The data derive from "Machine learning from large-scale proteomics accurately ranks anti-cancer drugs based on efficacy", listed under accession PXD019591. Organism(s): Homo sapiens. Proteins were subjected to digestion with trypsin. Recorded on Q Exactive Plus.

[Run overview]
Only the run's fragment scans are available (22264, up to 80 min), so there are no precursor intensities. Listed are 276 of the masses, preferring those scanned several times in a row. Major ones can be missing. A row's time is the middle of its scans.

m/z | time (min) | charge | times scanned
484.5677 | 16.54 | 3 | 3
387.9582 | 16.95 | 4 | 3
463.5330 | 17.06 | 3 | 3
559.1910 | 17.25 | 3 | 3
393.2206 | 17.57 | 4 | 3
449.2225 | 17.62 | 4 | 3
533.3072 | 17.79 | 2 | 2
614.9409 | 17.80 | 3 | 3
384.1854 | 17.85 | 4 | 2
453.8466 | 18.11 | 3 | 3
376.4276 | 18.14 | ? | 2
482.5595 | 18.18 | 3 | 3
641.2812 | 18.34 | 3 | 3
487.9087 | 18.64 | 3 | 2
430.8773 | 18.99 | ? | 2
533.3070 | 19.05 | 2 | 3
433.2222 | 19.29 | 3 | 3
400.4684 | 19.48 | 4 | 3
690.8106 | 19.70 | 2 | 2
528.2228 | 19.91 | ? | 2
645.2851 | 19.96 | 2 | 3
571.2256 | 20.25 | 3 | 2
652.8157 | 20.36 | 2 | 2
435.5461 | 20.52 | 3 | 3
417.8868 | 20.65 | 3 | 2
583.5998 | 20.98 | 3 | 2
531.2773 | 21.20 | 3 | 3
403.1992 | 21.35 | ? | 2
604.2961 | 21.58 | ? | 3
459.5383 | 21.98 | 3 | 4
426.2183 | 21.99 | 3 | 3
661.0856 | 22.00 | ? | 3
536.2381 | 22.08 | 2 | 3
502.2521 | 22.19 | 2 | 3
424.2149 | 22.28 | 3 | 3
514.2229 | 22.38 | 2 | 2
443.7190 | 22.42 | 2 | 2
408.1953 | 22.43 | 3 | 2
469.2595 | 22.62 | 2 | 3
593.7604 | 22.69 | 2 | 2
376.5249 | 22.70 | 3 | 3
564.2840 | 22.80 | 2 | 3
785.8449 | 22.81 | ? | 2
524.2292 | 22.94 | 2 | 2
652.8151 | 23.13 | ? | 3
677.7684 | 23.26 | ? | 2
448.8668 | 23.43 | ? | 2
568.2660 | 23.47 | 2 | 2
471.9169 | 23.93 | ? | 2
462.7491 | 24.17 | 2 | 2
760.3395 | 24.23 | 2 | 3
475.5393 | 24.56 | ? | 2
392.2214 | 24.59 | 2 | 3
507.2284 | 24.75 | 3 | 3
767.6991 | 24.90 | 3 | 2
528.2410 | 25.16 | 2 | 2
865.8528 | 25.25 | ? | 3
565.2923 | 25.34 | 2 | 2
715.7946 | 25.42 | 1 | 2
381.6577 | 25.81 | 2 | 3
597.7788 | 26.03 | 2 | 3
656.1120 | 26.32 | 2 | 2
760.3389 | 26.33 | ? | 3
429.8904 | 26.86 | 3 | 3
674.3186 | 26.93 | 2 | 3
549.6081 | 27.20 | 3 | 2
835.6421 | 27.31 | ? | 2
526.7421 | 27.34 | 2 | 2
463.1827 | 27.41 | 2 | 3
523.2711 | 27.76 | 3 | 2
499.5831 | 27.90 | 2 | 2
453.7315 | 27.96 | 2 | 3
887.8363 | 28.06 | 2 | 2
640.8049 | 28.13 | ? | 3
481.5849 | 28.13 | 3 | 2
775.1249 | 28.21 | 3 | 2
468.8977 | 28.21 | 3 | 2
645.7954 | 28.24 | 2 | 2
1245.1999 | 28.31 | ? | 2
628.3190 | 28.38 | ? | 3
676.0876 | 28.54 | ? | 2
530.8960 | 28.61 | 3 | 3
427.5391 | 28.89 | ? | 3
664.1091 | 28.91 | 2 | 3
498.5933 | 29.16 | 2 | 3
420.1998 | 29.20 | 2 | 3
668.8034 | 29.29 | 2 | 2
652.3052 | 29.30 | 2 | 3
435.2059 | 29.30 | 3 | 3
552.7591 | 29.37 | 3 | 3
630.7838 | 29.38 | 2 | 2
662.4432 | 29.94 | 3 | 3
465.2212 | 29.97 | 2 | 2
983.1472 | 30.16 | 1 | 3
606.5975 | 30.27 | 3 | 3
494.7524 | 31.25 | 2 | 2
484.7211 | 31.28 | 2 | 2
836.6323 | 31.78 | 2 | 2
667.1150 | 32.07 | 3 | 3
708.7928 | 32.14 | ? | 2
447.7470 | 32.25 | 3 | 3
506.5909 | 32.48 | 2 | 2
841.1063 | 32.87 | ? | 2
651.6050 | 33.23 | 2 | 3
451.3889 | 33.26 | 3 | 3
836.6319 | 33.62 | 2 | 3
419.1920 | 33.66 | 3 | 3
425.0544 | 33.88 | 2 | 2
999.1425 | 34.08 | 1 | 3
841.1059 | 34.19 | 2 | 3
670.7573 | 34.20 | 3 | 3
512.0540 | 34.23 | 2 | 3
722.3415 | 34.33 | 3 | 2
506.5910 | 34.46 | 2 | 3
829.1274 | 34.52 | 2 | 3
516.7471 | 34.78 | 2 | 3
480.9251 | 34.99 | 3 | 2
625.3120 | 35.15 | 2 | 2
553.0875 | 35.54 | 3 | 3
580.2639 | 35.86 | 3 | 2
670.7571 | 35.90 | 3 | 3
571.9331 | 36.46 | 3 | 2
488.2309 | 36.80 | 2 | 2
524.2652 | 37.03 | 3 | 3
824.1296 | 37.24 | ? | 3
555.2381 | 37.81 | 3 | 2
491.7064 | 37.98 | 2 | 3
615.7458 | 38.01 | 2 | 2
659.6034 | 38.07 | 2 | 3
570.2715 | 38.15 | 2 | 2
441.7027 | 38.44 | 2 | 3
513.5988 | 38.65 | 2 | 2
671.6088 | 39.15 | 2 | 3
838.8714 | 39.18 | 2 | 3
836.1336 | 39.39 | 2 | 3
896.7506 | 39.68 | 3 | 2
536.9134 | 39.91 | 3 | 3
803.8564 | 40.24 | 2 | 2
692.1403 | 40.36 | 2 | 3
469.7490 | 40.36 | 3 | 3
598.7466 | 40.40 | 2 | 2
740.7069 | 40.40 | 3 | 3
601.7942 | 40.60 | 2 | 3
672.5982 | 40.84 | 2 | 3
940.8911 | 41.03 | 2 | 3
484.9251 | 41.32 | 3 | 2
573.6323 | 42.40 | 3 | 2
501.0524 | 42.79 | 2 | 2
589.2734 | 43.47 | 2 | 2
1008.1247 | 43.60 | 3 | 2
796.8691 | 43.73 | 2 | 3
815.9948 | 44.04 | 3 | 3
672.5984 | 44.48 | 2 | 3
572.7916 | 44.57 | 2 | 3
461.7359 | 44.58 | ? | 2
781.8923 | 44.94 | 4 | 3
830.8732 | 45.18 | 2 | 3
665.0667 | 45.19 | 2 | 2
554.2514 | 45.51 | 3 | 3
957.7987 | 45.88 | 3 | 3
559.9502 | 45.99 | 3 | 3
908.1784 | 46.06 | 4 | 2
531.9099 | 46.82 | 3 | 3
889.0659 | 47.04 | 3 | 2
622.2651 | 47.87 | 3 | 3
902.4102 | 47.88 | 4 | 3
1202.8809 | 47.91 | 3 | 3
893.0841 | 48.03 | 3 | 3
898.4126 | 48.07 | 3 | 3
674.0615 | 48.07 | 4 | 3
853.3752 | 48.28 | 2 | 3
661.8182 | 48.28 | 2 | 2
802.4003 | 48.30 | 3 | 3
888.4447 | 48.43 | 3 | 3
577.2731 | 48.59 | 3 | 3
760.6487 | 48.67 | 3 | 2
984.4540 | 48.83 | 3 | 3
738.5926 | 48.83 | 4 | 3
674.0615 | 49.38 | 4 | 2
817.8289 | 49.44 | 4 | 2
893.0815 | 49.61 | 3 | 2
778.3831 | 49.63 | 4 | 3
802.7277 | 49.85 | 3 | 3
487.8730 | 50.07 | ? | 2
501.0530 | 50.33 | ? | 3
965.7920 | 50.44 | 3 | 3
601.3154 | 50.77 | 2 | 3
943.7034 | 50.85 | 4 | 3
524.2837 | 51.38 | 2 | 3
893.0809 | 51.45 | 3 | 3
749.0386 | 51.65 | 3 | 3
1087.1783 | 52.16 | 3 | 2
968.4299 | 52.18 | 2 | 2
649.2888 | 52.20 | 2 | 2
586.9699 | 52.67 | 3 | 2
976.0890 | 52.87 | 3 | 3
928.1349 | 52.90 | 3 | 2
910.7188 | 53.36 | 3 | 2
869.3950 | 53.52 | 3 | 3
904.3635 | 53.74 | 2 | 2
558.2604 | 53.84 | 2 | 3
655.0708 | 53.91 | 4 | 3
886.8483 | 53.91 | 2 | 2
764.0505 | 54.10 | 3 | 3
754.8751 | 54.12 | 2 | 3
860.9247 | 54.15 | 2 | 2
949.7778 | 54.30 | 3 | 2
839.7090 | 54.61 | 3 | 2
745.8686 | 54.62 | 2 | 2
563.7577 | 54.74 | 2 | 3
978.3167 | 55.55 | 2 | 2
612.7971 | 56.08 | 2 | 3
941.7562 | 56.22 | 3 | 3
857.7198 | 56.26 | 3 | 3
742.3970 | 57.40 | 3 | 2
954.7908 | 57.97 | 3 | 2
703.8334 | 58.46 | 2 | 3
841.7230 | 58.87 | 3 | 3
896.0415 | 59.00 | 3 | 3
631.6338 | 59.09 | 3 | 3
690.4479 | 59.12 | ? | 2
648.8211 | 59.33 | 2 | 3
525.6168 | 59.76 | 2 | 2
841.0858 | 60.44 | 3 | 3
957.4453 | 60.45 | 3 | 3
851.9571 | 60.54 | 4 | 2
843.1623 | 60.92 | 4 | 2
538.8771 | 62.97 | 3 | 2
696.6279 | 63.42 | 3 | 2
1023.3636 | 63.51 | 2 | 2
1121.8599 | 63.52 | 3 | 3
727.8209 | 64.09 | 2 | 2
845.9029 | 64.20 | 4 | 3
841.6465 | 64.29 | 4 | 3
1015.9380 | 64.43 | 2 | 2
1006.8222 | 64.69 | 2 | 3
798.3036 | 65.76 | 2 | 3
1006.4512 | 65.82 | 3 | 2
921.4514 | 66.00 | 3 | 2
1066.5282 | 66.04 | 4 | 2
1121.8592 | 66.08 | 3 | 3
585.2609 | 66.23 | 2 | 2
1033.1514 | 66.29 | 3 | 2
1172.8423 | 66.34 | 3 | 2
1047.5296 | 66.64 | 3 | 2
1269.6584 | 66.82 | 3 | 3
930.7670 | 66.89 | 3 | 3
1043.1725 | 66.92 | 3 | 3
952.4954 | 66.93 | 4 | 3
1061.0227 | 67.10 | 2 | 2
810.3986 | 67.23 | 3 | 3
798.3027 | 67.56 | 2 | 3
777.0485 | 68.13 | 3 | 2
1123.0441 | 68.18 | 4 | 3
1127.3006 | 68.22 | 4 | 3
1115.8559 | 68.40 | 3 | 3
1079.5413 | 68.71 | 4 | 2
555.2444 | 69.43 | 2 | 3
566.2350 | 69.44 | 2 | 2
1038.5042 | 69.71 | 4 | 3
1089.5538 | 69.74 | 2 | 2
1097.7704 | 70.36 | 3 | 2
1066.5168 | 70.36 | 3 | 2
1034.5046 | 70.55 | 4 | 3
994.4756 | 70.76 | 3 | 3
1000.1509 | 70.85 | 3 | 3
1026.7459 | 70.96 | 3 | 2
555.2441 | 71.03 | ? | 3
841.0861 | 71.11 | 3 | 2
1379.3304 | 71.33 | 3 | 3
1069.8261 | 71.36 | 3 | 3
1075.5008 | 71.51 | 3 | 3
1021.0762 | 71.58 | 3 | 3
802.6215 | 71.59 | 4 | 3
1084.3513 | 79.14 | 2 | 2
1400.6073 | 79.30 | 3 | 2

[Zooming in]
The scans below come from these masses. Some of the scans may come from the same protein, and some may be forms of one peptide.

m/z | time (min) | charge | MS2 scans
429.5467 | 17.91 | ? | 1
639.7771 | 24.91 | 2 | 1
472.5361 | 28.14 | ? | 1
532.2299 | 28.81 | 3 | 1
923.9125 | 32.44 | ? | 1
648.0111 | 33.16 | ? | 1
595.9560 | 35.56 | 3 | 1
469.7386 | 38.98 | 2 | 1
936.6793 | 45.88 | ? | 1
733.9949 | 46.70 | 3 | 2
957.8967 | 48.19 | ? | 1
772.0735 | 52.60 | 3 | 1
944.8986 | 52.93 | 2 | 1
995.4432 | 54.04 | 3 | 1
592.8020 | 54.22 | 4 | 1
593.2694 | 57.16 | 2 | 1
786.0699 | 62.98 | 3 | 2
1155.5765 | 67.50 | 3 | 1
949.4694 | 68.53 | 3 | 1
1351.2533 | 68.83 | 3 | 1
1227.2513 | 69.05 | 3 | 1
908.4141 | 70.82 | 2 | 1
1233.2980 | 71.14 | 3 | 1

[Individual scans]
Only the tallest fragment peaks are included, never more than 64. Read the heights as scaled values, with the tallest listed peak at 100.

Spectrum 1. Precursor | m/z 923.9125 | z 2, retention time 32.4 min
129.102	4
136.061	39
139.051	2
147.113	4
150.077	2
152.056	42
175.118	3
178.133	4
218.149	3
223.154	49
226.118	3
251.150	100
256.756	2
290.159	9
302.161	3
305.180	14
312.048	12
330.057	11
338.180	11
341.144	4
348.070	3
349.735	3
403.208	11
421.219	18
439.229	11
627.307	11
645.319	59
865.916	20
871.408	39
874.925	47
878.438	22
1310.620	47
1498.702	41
Peaks accounted for: y1 +K 147.113 | y2 +A 218.149 | y3 +S 305.180 | y6 +PQD 645.319 | y8 +PE 871.408 | b2 +HL 251.150 | b3 +S 338.180 | b4 +T 439.229 | y1-H2O 129.102 | y6-H2O 627.307 | y13-H3PO4 1310.620 | y15-H3PO4 1498.702 | b4-H2O 421.219 | b9-H3PO4 878.438 | a2 223.154 | prec-H3PO4^2 874.925 | internal PQ 226.118 | internal PQD 341.144
Putative peptide: HLSTPSSVS[+79.9663]PEPQDSAK (60%); HLSTPSS[+79.9663]VSPEPQDSAK (25%); HLSTPS[+79.9663]SVSPEPQDSAK (10%)

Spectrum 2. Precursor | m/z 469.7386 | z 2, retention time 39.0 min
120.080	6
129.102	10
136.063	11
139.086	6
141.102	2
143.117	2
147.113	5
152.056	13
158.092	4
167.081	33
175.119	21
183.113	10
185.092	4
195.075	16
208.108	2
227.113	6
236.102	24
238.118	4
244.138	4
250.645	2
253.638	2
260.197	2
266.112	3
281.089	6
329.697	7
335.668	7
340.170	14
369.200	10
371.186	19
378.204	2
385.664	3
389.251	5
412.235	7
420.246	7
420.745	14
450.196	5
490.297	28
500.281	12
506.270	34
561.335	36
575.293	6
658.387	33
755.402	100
Peaks accounted for: y1 +R 175.119 | y3 +TL 389.251 | y4 +T 490.297 | y5 +A 561.335 | y6 +P 658.387 | y6^2 329.697 | b2 +IS[+79.9663] 281.089 | y1-NH3 158.092 | b2-H3PO4 183.113 | prec-H3PO4^2 420.745
Putative peptide: IS[+79.9663]PATTLR (99%)

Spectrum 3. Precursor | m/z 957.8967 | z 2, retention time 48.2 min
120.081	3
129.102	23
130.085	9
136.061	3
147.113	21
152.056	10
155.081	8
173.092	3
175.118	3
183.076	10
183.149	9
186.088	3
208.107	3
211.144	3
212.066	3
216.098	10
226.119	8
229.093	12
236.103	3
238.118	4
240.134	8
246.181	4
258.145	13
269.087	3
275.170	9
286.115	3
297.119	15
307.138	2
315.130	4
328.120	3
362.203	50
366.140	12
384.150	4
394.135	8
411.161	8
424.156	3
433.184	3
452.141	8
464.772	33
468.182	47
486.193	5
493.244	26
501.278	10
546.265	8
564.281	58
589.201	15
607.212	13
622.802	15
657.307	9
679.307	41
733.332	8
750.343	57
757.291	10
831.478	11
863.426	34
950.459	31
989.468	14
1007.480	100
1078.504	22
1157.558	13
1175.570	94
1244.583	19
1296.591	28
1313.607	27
Peaks accounted for: y1 +K 147.113 | y2 +Q 275.170 | y3 +S 362.203 | y4 +M 493.244 | y5 +A 564.281 | y6 +D 679.307 | y7 +A 750.343 | y8 +L 863.426 | y9 +S 950.459 | y10 +G 1007.480 | y12 +PA 1175.570 | b3 +EAN 315.130 | b5 +NG 486.193 | y1-H2O 129.102 | y1-NH3 130.085 | y2-NH3 258.145 | y5-H2O 546.265 | y10-H2O 989.468 | y12-H2O 1157.558 | y13-H3PO4 1244.583 | y13-H3PO4^2 622.802 | b2-H2O 183.076 | b3-H2O 297.119 | b4-H2O 411.161 | b5-H2O 468.182 | a2 173.092 | internal AN 186.088 | internal SQ 216.098 | internal PAG 226.119 | internal NN 229.093 | internal NNG 286.115
Putative peptide: EANNGSS[+79.9663]PAGSLADAMSQK (98%)

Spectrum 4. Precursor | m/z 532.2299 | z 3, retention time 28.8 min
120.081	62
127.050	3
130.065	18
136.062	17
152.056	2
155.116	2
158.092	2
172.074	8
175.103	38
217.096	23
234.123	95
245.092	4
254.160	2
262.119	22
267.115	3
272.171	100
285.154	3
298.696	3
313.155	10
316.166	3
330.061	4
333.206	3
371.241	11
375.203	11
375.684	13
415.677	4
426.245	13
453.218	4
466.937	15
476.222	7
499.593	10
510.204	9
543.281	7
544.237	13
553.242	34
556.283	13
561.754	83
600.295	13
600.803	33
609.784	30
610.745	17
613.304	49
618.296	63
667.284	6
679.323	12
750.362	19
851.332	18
Peaks accounted for: y2 +PR 272.171 | y11^2 610.745 | y12^2 +I 667.284 | b2 +NF 262.119 | b3 +I 375.203 | y1-NH3 158.092 | y2-H2O 254.160 | y5-H3PO4 556.283 | y6-H3PO4 613.304 | y7-H3PO4 750.362 | y7-H3PO4^2 375.684 | y9-H3PO4^2 476.222 | y11-H3PO4^2 561.754 | y12-H3PO4^2 618.296 | b2-NH3 245.092 | a2 234.123 | internal IGN 285.154 | F immonium 120.081
Putative peptide: NFIGNSNHGSQS[+79.9663]PR (95%); NFIGNSNHGS[+79.9663]QSPR (5%)

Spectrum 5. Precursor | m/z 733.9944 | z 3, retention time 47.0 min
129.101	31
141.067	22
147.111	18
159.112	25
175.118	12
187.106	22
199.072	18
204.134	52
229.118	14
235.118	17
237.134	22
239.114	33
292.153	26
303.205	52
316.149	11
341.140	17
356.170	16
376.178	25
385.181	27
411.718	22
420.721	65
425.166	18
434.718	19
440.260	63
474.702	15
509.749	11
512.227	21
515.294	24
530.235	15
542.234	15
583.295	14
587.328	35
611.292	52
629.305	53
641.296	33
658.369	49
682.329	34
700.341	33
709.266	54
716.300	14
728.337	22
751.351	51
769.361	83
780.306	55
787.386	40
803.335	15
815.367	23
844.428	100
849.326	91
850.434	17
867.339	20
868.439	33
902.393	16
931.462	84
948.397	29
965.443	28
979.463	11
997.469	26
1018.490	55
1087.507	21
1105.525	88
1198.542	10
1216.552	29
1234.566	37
Peaks accounted for: y1 +K 147.111 | y2 +G 204.134 | y3 +V 303.205 | y4 +H 440.260 | y5 +F 587.328 | y6 +A 658.369 | y8 +GE 844.428 | y9 +S 931.462 | y10 +S 1018.490 | y10^2 509.749 | y11 +S 1105.525 | y12 +E 1234.566 | b2 +HT 239.114 | b6 709.266 | b7 +A 780.306 | b8 +S 867.339 | y1-H2O 129.101 | y2-NH3 187.106 | y11-H2O 1087.507 | y12-H2O 1216.552 | b5-H3PO4 512.227 | b6-H3PO4 611.292 | b7-H3PO4 682.329 | b8-H3PO4 769.361 | b8-H2O 849.326 | b8-H3PO4^2 385.181 | b8-H2O^2 425.166 | b9-H2O 948.397 | b9-H3PO4^2 434.718 | b9-H2O^2 474.702 | b10-H3PO4 997.469 | internal VE 229.118 | internal HV 237.134 | internal SVE 316.149 | internal AFH 356.170
Putative peptide: HTFS[+79.9663]GVASVESSSGEAFHVGK (65%); HTFSGVAS[+79.9663]VESSSGEAFHVGK (30%); HT[+79.9663]FSGVASVESSSGEAFHVGK (5%)

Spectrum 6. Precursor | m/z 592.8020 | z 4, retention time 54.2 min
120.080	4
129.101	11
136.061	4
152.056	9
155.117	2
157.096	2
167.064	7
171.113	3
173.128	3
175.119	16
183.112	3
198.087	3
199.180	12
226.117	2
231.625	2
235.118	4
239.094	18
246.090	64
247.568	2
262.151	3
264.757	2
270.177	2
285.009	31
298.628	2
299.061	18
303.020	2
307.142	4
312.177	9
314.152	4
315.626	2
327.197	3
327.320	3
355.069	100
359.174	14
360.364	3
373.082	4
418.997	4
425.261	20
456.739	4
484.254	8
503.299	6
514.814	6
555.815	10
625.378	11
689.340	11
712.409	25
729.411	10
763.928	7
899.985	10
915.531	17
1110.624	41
Peaks accounted for: y1 +R 175.119 | y2 +H 312.177 | y3 +I 425.261 | y5 +TV 625.378 | y6 +S 712.409 | y10 1110.624 | y10^2 555.815 | y13^2 +PLH 729.411 | b2 +MN 246.090 | b3 +I 359.174 | y14-H3PO4^2 763.928 | y17-H3PO4^2 899.985 | internal LG 171.113 | internal HP 235.118
Putative peptide: MNILGSQS[+79.9663]PLHPSTLSTVIHR (95%)

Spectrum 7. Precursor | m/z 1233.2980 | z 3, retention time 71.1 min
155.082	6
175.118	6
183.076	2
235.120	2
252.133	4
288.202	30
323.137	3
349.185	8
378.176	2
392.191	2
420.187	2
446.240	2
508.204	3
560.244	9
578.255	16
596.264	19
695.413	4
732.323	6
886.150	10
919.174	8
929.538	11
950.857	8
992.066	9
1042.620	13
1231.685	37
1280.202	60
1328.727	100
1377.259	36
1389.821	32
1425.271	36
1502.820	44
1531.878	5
Peaks accounted for: y1 +R 175.118 | y2 +L 288.202 | y9 929.538 | y10 +L 1042.620 | y13 +PHL 1389.821 | y13^2 695.413 | y15 +AA 1531.878 | y27^2 1231.685 | y28^2 +P 1280.202 | y29^2 +P 1328.727 | y30^2 +P 1377.259 | y33^2 +PGP 1502.820 | b2-H2O 183.076 | b7-H3PO4 596.264 | internal PG 155.082 | internal PH 235.120 | internal PGP 252.133 | internal PGPP 349.185 | internal PGPPP 446.240
Putative peptide: EAAS[+79.9663]PGTPGPPPPPPAASGPGPGAAAAPHLLAASILADLR (80%); EAASPGT[+79.9663]PGPPPPPPAASGPGPGAAAAPHLLAASILADLR (10%)

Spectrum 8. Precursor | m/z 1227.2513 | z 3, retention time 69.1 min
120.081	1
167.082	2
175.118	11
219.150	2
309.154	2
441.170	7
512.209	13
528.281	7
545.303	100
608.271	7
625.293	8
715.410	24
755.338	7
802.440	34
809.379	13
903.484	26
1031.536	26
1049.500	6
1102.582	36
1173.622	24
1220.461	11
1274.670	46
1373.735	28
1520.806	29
Peaks accounted for: y1 +R 175.118 | y5 545.303 | y7 +GL 715.410 | y8 +S 802.440 | y9 +T 903.484 | y10 +Q 1031.536 | y11 +A 1102.582 | y12 +A 1173.622 | y13 +T 1274.670 | y14 +V 1373.735 | y15 +F 1520.806 | y5-NH3 528.281 | b12-H2O 1220.461 | internal PDNN 441.170 | internal PDNNA 512.209 | internal PDNNAL 625.293 | F immonium 120.081
Putative peptide: LGC[+57.0215]S[+79.9663]PANGNSTVPSLPDNNALFVTAAQTSGLPSSVR (60%); LGC[+57.0215]SPANGNS[+79.9663]TVPSLPDNNALFVTAAQTSGLPSSVR (10%); LGC[+57.0215]SPANGNSTVPS[+79.9663]LPDNNALFVTAAQTSGLPSSVR (10%); LGC[+57.0215]SPANGNST[+79.9663]VPSLPDNNALFVTAAQTSGLPSSVR (5%)

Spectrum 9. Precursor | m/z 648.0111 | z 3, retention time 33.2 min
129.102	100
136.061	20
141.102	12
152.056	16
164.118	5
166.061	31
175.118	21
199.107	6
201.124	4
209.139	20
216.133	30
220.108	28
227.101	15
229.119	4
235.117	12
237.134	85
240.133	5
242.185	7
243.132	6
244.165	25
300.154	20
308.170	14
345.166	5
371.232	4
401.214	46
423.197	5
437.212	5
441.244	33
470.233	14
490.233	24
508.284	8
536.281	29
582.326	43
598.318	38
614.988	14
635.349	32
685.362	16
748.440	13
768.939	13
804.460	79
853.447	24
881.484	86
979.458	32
Peaks accounted for: y1 +R 175.118 | y3 +PE 401.214 | y8 979.458 | y8^2 490.233 | y15^2 853.447 | y16^3 +H 614.988 | b2 +VH 237.134 | b3 +A 308.170 | b4 +D 423.197 | b5 +L 536.281 | b6 +V 635.349 | b7 +I 748.440 | y4-H3PO4 470.233 | y6-H3PO4 685.362 | y8-H3PO4 881.484 | y8-H3PO4^2 441.244 | y14-H3PO4^2 768.939 | y15-H3PO4^2 804.460 | a2 209.139 | a5 508.284 | internal PE-CO 199.107 | internal IS 201.124 | internal SK 216.133 | internal PE 227.101 | internal DL 229.119 | internal ADL 300.154 | internal HADL 437.212
Putative peptide: VHADLVISKPVSKS[+79.9663]PER (98%)

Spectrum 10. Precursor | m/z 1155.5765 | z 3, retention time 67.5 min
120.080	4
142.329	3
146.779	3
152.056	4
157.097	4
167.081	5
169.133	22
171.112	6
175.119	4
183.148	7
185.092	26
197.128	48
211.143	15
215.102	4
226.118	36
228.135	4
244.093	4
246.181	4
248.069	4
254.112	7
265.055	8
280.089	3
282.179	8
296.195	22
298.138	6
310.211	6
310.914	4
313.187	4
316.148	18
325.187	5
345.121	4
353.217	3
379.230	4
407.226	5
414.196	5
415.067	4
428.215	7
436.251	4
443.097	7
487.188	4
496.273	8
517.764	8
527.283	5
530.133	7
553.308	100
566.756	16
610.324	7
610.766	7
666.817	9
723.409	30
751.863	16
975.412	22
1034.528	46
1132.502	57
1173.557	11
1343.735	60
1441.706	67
Peaks accounted for: y1 +R 175.119 | y5 553.308 | y10 1132.502 | y10^2 566.756 | y13 +PVI 1441.706 | b9 975.412 | b11 +VV 1173.557 | y10-H3PO4 1034.528 | y10-H3PO4^2 517.764 | y13-H3PO4 1343.735 | internal PS-CO 157.097 | internal PS-H2O 167.081 | internal PV-CO 169.133 | internal VA 171.112 | internal IP-CO 183.148 | internal PS 185.092 | internal PV 197.128 | internal IP 211.143 | internal QP 226.118 | internal VQ 228.135 | internal NE 244.093 | internal S[+79.9663]P 265.055 | internal PVV 296.195 | internal LSD-H2O 298.138 | internal IPV 310.211 | internal NVV 313.187 | internal LSD 316.148 | internal VQP 325.187 | internal VAEN 414.196 | internal AENI 428.215 | internal PVVAE 496.273
Putative peptide: ATM[+15.9949]AQNENVVVQPVVAENIPVIPLSDS[+79.9663]PPPSR (45%); ATM[+15.9949]AQNENVVVQPVVAENIPVIPLS[+79.9663]DSPPPSR (15%); something else (40%)

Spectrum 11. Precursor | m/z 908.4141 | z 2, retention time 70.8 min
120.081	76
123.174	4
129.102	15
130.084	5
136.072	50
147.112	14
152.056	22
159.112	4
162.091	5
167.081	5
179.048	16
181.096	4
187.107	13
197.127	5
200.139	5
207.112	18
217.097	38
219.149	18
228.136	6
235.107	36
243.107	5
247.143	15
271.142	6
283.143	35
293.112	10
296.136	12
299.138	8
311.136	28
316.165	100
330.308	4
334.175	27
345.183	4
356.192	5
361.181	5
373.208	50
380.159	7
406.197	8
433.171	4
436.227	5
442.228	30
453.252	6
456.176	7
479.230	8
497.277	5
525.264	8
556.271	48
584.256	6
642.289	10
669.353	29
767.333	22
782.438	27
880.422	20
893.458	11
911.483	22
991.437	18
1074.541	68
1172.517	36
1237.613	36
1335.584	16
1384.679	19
Peaks accounted for: y1 +K 147.112 | y3 +PE 373.208 | y6 +LNS[+79.9663] 767.333 | y7 +I 880.422 | y9 +YE 1172.517 | y10 +Y 1335.584 | b2 +FS 235.107 | b3 +V 334.175 | y1-H2O 129.102 | y1-NH3 130.084 | y4-H3PO4 442.228 | y5-H3PO4 556.271 | y6-H3PO4 669.353 | y7-H3PO4 782.438 | y8-H3PO4 911.483 | y8-H2O 991.437 | y9-H3PO4 1074.541 | y10-H3PO4 1237.613 | y11-H3PO4 1384.679 | b2-H2O 217.097 | b3-H2O 316.165 | a2 207.112 | internal SV-CO 159.112 | internal SV 187.107 | internal LN-CO 200.139 | internal VF-CO 219.149 | internal LN 228.136 | internal VF 247.143 | internal FY-CO 283.143 | internal YE 293.112 | internal FY 311.136 | internal YEI 406.197 | internal YYE 456.176 | F immonium 120.081
Putative peptide: FSVFYYEILNS[+79.9663]PEK (99%)

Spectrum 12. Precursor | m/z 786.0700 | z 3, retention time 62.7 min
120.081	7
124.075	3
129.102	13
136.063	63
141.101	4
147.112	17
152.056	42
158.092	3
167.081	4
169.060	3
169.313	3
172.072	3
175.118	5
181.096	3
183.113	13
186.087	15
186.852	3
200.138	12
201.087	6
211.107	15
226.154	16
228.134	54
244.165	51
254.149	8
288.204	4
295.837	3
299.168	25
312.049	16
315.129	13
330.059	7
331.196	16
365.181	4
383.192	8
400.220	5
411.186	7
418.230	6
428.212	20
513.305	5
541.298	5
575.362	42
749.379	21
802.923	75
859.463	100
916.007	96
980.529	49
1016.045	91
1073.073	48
Peaks accounted for: y1 +K 147.112 | y2 +P 244.165 | y3 +S 331.196 | y4 +S 418.230 | y7 +PSF 749.379 | b2 +IN 228.134 | b3 +A 299.168 | b4 +E 428.212 | b5 +L 541.298 | y1-H2O 129.102 | y2-H2O 226.154 | y4-H2O 400.220 | y15-H3PO4^2 802.923 | y16-H3PO4^2 859.463 | y17-H3PO4^2 916.007 | y18-H3PO4^2 980.529 | y19-H3PO4^2 1016.045 | y20-H3PO4^2 1073.073 | b2-NH3 211.107 | b4-NH3 411.186 | a2 200.138 | a5 513.305 | internal NA-CO 158.092 | internal NA 186.087 | internal AE 201.087 | internal NAE 315.129 | F immonium 120.081
Putative peptide: INAELLFRPTALS[+79.9663]TPSFSSPK (50%); INAELLFRPTALST[+79.9663]PSFSSPK (45%); INAELLFRPT[+79.9663]ALSTPSFSSPK (5%)

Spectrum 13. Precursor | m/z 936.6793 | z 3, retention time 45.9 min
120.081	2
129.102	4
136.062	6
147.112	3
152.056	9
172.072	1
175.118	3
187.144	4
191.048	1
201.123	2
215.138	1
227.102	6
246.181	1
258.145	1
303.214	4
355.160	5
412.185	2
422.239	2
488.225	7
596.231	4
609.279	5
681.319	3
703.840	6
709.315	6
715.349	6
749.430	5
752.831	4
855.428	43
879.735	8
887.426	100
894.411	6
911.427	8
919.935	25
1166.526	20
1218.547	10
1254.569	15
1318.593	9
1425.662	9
Peaks accounted for: no assignments
Putative peptide: unknown

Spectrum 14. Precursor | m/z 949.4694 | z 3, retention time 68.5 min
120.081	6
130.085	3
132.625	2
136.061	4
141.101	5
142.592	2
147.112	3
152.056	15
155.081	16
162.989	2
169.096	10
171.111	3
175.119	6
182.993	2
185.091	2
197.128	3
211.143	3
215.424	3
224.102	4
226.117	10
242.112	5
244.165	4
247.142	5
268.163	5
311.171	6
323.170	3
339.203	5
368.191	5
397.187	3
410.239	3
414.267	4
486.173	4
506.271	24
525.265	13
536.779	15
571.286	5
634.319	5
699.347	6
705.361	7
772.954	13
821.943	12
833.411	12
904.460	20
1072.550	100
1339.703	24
Peaks accounted for: y1 +R 175.119 | y4 +PSF 506.271 | y5 +Q 634.319 | y6 +A 705.361 | y7 +Q 833.411 | y8 +A 904.460 | y10 +PA 1072.550 | y10^2 536.779 | y13 +PGL 1339.703 | b2 +SP 185.091 | b3 +G 242.112 | b3-H2O 224.102 | b6-H2O 571.286 | b7-H2O 699.347 | internal PA-CO 141.101 | internal PG 155.081 | internal PA 169.096 | internal GL 171.111 | internal LP 211.143 | internal QP 226.117 | internal PGL 268.163 | internal PQL 339.203 | internal PAAQ 368.191 | internal PQLA 410.239 | internal PQLAD 525.265 | F immonium 120.081
Putative peptide: SPGSIFQPQLADVS[+79.9663]PGLPAAQAQPSFR (45%); SPGS[+79.9663]IFQPQLADVSPGLPAAQAQPSFR (35%); S[+79.9663]PGSIFQPQLADVSPGLPAAQAQPSFR (5%)

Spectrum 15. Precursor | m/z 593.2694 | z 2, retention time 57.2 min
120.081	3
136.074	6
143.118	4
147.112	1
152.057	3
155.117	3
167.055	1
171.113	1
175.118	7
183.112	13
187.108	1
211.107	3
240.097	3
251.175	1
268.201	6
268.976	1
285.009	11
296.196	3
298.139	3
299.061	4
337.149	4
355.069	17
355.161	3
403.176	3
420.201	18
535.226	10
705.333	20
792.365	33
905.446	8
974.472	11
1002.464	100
Peaks accounted for: y1 +R 175.118 | y3 +NM 420.201 | y4 +D 535.226 | y6 +GL 705.333 | y7 +S 792.365 | y8 +L 905.446 | y3-NH3 403.176 | y9-H3PO4 974.472 | b2-H3PO4 183.112 | b3-H3PO4 296.196 | internal GL-CO 143.118 | internal GL 171.113
Putative peptide: IS[+79.9663]LSGLDNMR (99%)

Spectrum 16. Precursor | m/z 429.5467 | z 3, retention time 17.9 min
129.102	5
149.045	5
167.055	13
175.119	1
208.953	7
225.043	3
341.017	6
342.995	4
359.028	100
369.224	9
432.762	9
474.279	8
Peaks accounted for: no assignments
Putative peptide: none found

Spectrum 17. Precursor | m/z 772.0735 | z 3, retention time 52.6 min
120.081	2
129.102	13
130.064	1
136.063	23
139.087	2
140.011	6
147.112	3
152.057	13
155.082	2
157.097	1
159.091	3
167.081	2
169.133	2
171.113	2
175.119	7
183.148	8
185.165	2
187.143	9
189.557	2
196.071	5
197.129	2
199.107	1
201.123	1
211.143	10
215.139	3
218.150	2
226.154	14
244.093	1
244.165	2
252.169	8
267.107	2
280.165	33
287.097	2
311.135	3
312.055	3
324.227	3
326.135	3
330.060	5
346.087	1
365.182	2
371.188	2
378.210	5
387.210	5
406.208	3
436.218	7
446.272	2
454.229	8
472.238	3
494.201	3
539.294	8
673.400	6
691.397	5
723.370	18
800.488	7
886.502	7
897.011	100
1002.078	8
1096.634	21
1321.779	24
Peaks accounted for: y1 +R 175.119 | y4 +ASI 446.272 | y7^2 +PTE 387.210 | y8 +I 886.502 | y10 +PL 1096.634 | y12 +PK 1321.779 | y17^2 897.011 | y19^2 +PL 1002.078 | b3 +GSS[+79.9663] 312.055 | b4-H3PO4 311.135 | internal PT-CO 171.113 | internal PL-CO 183.148 | internal PT 199.107 | internal SI 201.123 | internal PL 211.143 | internal PK 226.154 | internal PLI 324.227 | internal PTATT 472.238
Putative peptide: GSS[+79.9663]PLPTATTPKPLIPTEASIR (75%); GS[+79.9663]SPLPTATTPKPLIPTEASIR (15%)

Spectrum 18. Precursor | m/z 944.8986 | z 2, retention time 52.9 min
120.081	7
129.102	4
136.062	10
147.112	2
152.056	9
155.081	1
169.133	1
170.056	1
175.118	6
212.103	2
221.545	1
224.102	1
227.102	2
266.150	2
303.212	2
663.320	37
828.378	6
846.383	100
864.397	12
Peaks accounted for: no assignments
Putative peptide: none found

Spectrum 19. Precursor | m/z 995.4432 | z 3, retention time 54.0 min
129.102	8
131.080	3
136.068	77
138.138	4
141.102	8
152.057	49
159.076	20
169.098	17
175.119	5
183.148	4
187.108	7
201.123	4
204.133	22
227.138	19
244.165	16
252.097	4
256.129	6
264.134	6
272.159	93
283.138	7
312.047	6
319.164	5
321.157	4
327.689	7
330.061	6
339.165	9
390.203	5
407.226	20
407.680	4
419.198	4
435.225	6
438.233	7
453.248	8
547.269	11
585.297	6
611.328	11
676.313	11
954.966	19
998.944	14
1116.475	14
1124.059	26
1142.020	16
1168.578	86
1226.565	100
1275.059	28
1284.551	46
Peaks accounted for: no assignments
Putative peptide: not identified

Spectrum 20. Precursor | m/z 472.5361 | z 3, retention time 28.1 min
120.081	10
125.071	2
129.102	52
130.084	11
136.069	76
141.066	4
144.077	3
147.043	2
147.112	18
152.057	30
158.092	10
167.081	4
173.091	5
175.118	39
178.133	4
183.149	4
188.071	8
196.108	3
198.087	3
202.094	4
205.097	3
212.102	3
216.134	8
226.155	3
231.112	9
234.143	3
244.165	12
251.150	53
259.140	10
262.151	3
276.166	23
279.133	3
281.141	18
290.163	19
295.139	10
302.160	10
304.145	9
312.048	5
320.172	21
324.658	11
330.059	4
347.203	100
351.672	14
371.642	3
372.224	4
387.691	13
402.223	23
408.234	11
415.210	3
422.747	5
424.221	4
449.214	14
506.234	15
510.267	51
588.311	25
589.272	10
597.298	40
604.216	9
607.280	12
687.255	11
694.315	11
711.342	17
Peaks accounted for: y1 +R 175.118 | y2 +T 276.166 | y3 +A 347.203 | y4 +Y 510.267 | y5 +S 597.298 | y6 +N 711.342 | b2 +HL 251.150 | b5 +S[+79.9663]EG 604.216 | y1-NH3 158.092 | y2-NH3 259.140 | y6-NH3 694.315 | b3-H3PO4 320.172 | b4-H3PO4 449.214 | b5-H3PO4 506.234 | b6-H3PO4 607.280 | b6-H2O 687.255 | b6-H3PO4^2 304.145 | internal AT 173.091
Putative peptide: HLS[+79.9663]EGTNSYATR (99%)

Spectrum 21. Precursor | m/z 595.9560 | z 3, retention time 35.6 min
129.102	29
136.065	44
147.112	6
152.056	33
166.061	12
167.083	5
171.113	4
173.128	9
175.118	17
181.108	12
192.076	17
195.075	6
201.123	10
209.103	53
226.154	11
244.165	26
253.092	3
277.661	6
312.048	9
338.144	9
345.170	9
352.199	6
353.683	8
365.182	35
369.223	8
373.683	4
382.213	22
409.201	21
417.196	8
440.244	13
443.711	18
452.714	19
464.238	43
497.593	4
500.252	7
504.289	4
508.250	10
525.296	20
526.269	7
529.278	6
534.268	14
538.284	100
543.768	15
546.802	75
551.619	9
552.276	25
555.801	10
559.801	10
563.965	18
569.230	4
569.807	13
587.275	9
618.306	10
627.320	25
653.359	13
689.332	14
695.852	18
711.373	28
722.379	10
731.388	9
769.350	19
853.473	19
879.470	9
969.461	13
Peaks accounted for: y1 +K 147.112 | y2 +P 244.165 | y5 +ASS[+79.9663] 569.230 | y7 +SL 769.350 | y9 +SL 969.461 | b2 +AH 209.103 | b3 +E 338.144 | b5 +TL 552.276 | b6 +H 689.332 | b6^2 345.170 | b7^2 +Q 409.201 | b8^2 +S 452.714 | y1-H2O 129.102 | y2-H2O 226.154 | b5-H2O 534.268 | b8-H2O^2 443.711 | b9-H2O^2 500.252 | b10-H2O^2 543.768 | a2 181.108 | internal TLH 352.199
Putative peptide: AHETLHQSLSLASS[+79.9663]PK (70%); AHETLHQSLSLAS[+79.9663]SPK (15%); AHETLHQSLS[+79.9663]LASSPK (5%)

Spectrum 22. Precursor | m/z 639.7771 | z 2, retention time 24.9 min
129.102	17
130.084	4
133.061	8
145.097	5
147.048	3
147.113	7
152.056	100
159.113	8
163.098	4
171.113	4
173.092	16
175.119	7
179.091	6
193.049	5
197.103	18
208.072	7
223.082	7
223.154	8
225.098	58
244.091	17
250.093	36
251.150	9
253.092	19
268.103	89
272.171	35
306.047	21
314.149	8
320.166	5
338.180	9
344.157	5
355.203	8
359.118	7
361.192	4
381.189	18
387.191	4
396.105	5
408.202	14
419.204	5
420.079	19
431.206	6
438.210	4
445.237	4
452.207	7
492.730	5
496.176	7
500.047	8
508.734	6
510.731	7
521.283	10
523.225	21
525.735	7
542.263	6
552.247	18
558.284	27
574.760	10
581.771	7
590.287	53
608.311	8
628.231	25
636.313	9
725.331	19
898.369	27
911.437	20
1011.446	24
Peaks accounted for: no assignments
Putative peptide: no confident match

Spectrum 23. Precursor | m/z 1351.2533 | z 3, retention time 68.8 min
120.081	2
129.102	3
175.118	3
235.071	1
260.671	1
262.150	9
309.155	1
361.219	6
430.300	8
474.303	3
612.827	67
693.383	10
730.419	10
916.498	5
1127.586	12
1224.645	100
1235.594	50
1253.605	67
Peaks accounted for: y1 +R 175.118 | y2 +S 262.150 | y3 +V 361.219 | y4 +L 474.303 | y6 +QQ 730.419 | y7 +W 916.498 | y9 +PN 1127.586 | y10 +P 1224.645 | y10^2 612.827 | internal PPN 309.155 | F immonium 120.081
Putative peptide: KFDS[+79.9663]VAFGESQSEDEQFENDLETDPPNWQQLVSR (20%); KFDSVAFGES[+79.9663]QSEDEQFENDLETDPPNWQQLVSR (15%); KFDSVAFGESQS[+79.9663]EDEQFENDLETDPPNWQQLVSR (15%); KFDSVAFGESQSEDEQFENDLET[+79.9663]DPPNWQQLVSR (10%); something else (40%)

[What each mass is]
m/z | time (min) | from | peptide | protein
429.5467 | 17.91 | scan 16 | unknown | -
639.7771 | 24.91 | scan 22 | unknown | -
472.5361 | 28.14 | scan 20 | HLS[+79.9663]EGTNSYATR | MORC3
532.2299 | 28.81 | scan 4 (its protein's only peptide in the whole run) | NFIGNSNHGSQS[+79.9663]PR (site uncertain) | MECOM (rests on one peptide)
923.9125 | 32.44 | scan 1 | HLSTPSSVS[+79.9663]PEPQDSAK (site uncertain) | ARHGEF12
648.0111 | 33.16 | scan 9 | VHADLVISKPVSKS[+79.9663]PER | ARID4B
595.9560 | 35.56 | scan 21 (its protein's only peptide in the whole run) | AHETLHQSLSLASS[+79.9663]PK (site uncertain) | CDC25A (rests on one peptide)
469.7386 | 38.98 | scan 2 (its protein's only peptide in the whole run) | IS[+79.9663]PATTLR | ARID3B (rests on one peptide)
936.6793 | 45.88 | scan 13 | unknown | -
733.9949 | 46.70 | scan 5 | HTFS[+79.9663]GVASVESSSGEAFHVGK (site uncertain) | AHSG of Bos taurus, a contaminant
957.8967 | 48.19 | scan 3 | EANNGSS[+79.9663]PAGSLADAMSQK | STAT5B
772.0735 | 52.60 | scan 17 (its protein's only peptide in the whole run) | GSS[+79.9663]PLPTATTPKPLIPTEASIR (site uncertain) | MSTO1 (rests on one peptide)
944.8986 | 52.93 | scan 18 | unknown | -
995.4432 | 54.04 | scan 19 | unknown | -
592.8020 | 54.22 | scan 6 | MNILGSQS[+79.9663]PLHPSTLSTVIHR | GRB10
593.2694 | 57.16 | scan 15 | IS[+79.9663]LSGLDNMR | GAB3
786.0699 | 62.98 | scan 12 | INAELLFRPTALS[+79.9663]TPSFSSPK (site uncertain) | MORC3
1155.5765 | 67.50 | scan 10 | ATM[+15.9949]AQNENVVVQPVVAENIPVIPLSDS[+79.9663]PPPSR (only a guess) | NKTR, if the peptide is right
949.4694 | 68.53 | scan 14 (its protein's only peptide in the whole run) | SPGSIFQPQLADVS[+79.9663]PGLPAAQAQPSFR (site uncertain) | CUL7 (rests on one peptide)
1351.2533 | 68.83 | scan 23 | KFDS[+79.9663]VAFGESQSEDEQFENDLETDPPNWQQLVSR (only a guess) | ARHGEF12, if the peptide is right
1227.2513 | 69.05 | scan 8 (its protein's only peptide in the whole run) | LGC[+57.0215]S[+79.9663]PANGNSTVPSLPDNNALFVTAAQTSGLPSSVR (site uncertain) | NUDT4 (or a close relative) (rests on one peptide)
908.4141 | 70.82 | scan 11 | FSVFYYEILNS[+79.9663]PEK | YWHAZ (or a close relative)
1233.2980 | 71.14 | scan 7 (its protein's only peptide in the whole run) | EAAS[+79.9663]PGTPGPPPPPPAASGPGPGAAAAPHLLAASILADLR (site uncertain) | KLF16 (rests on one peptide)

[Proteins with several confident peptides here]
- Scans 12 and 20: 2 peptides of MORC family CW-type zinc finger protein 3 (MORC3, Q14149). These scans cover residues 485-505 and 512-523 of its 939 residues.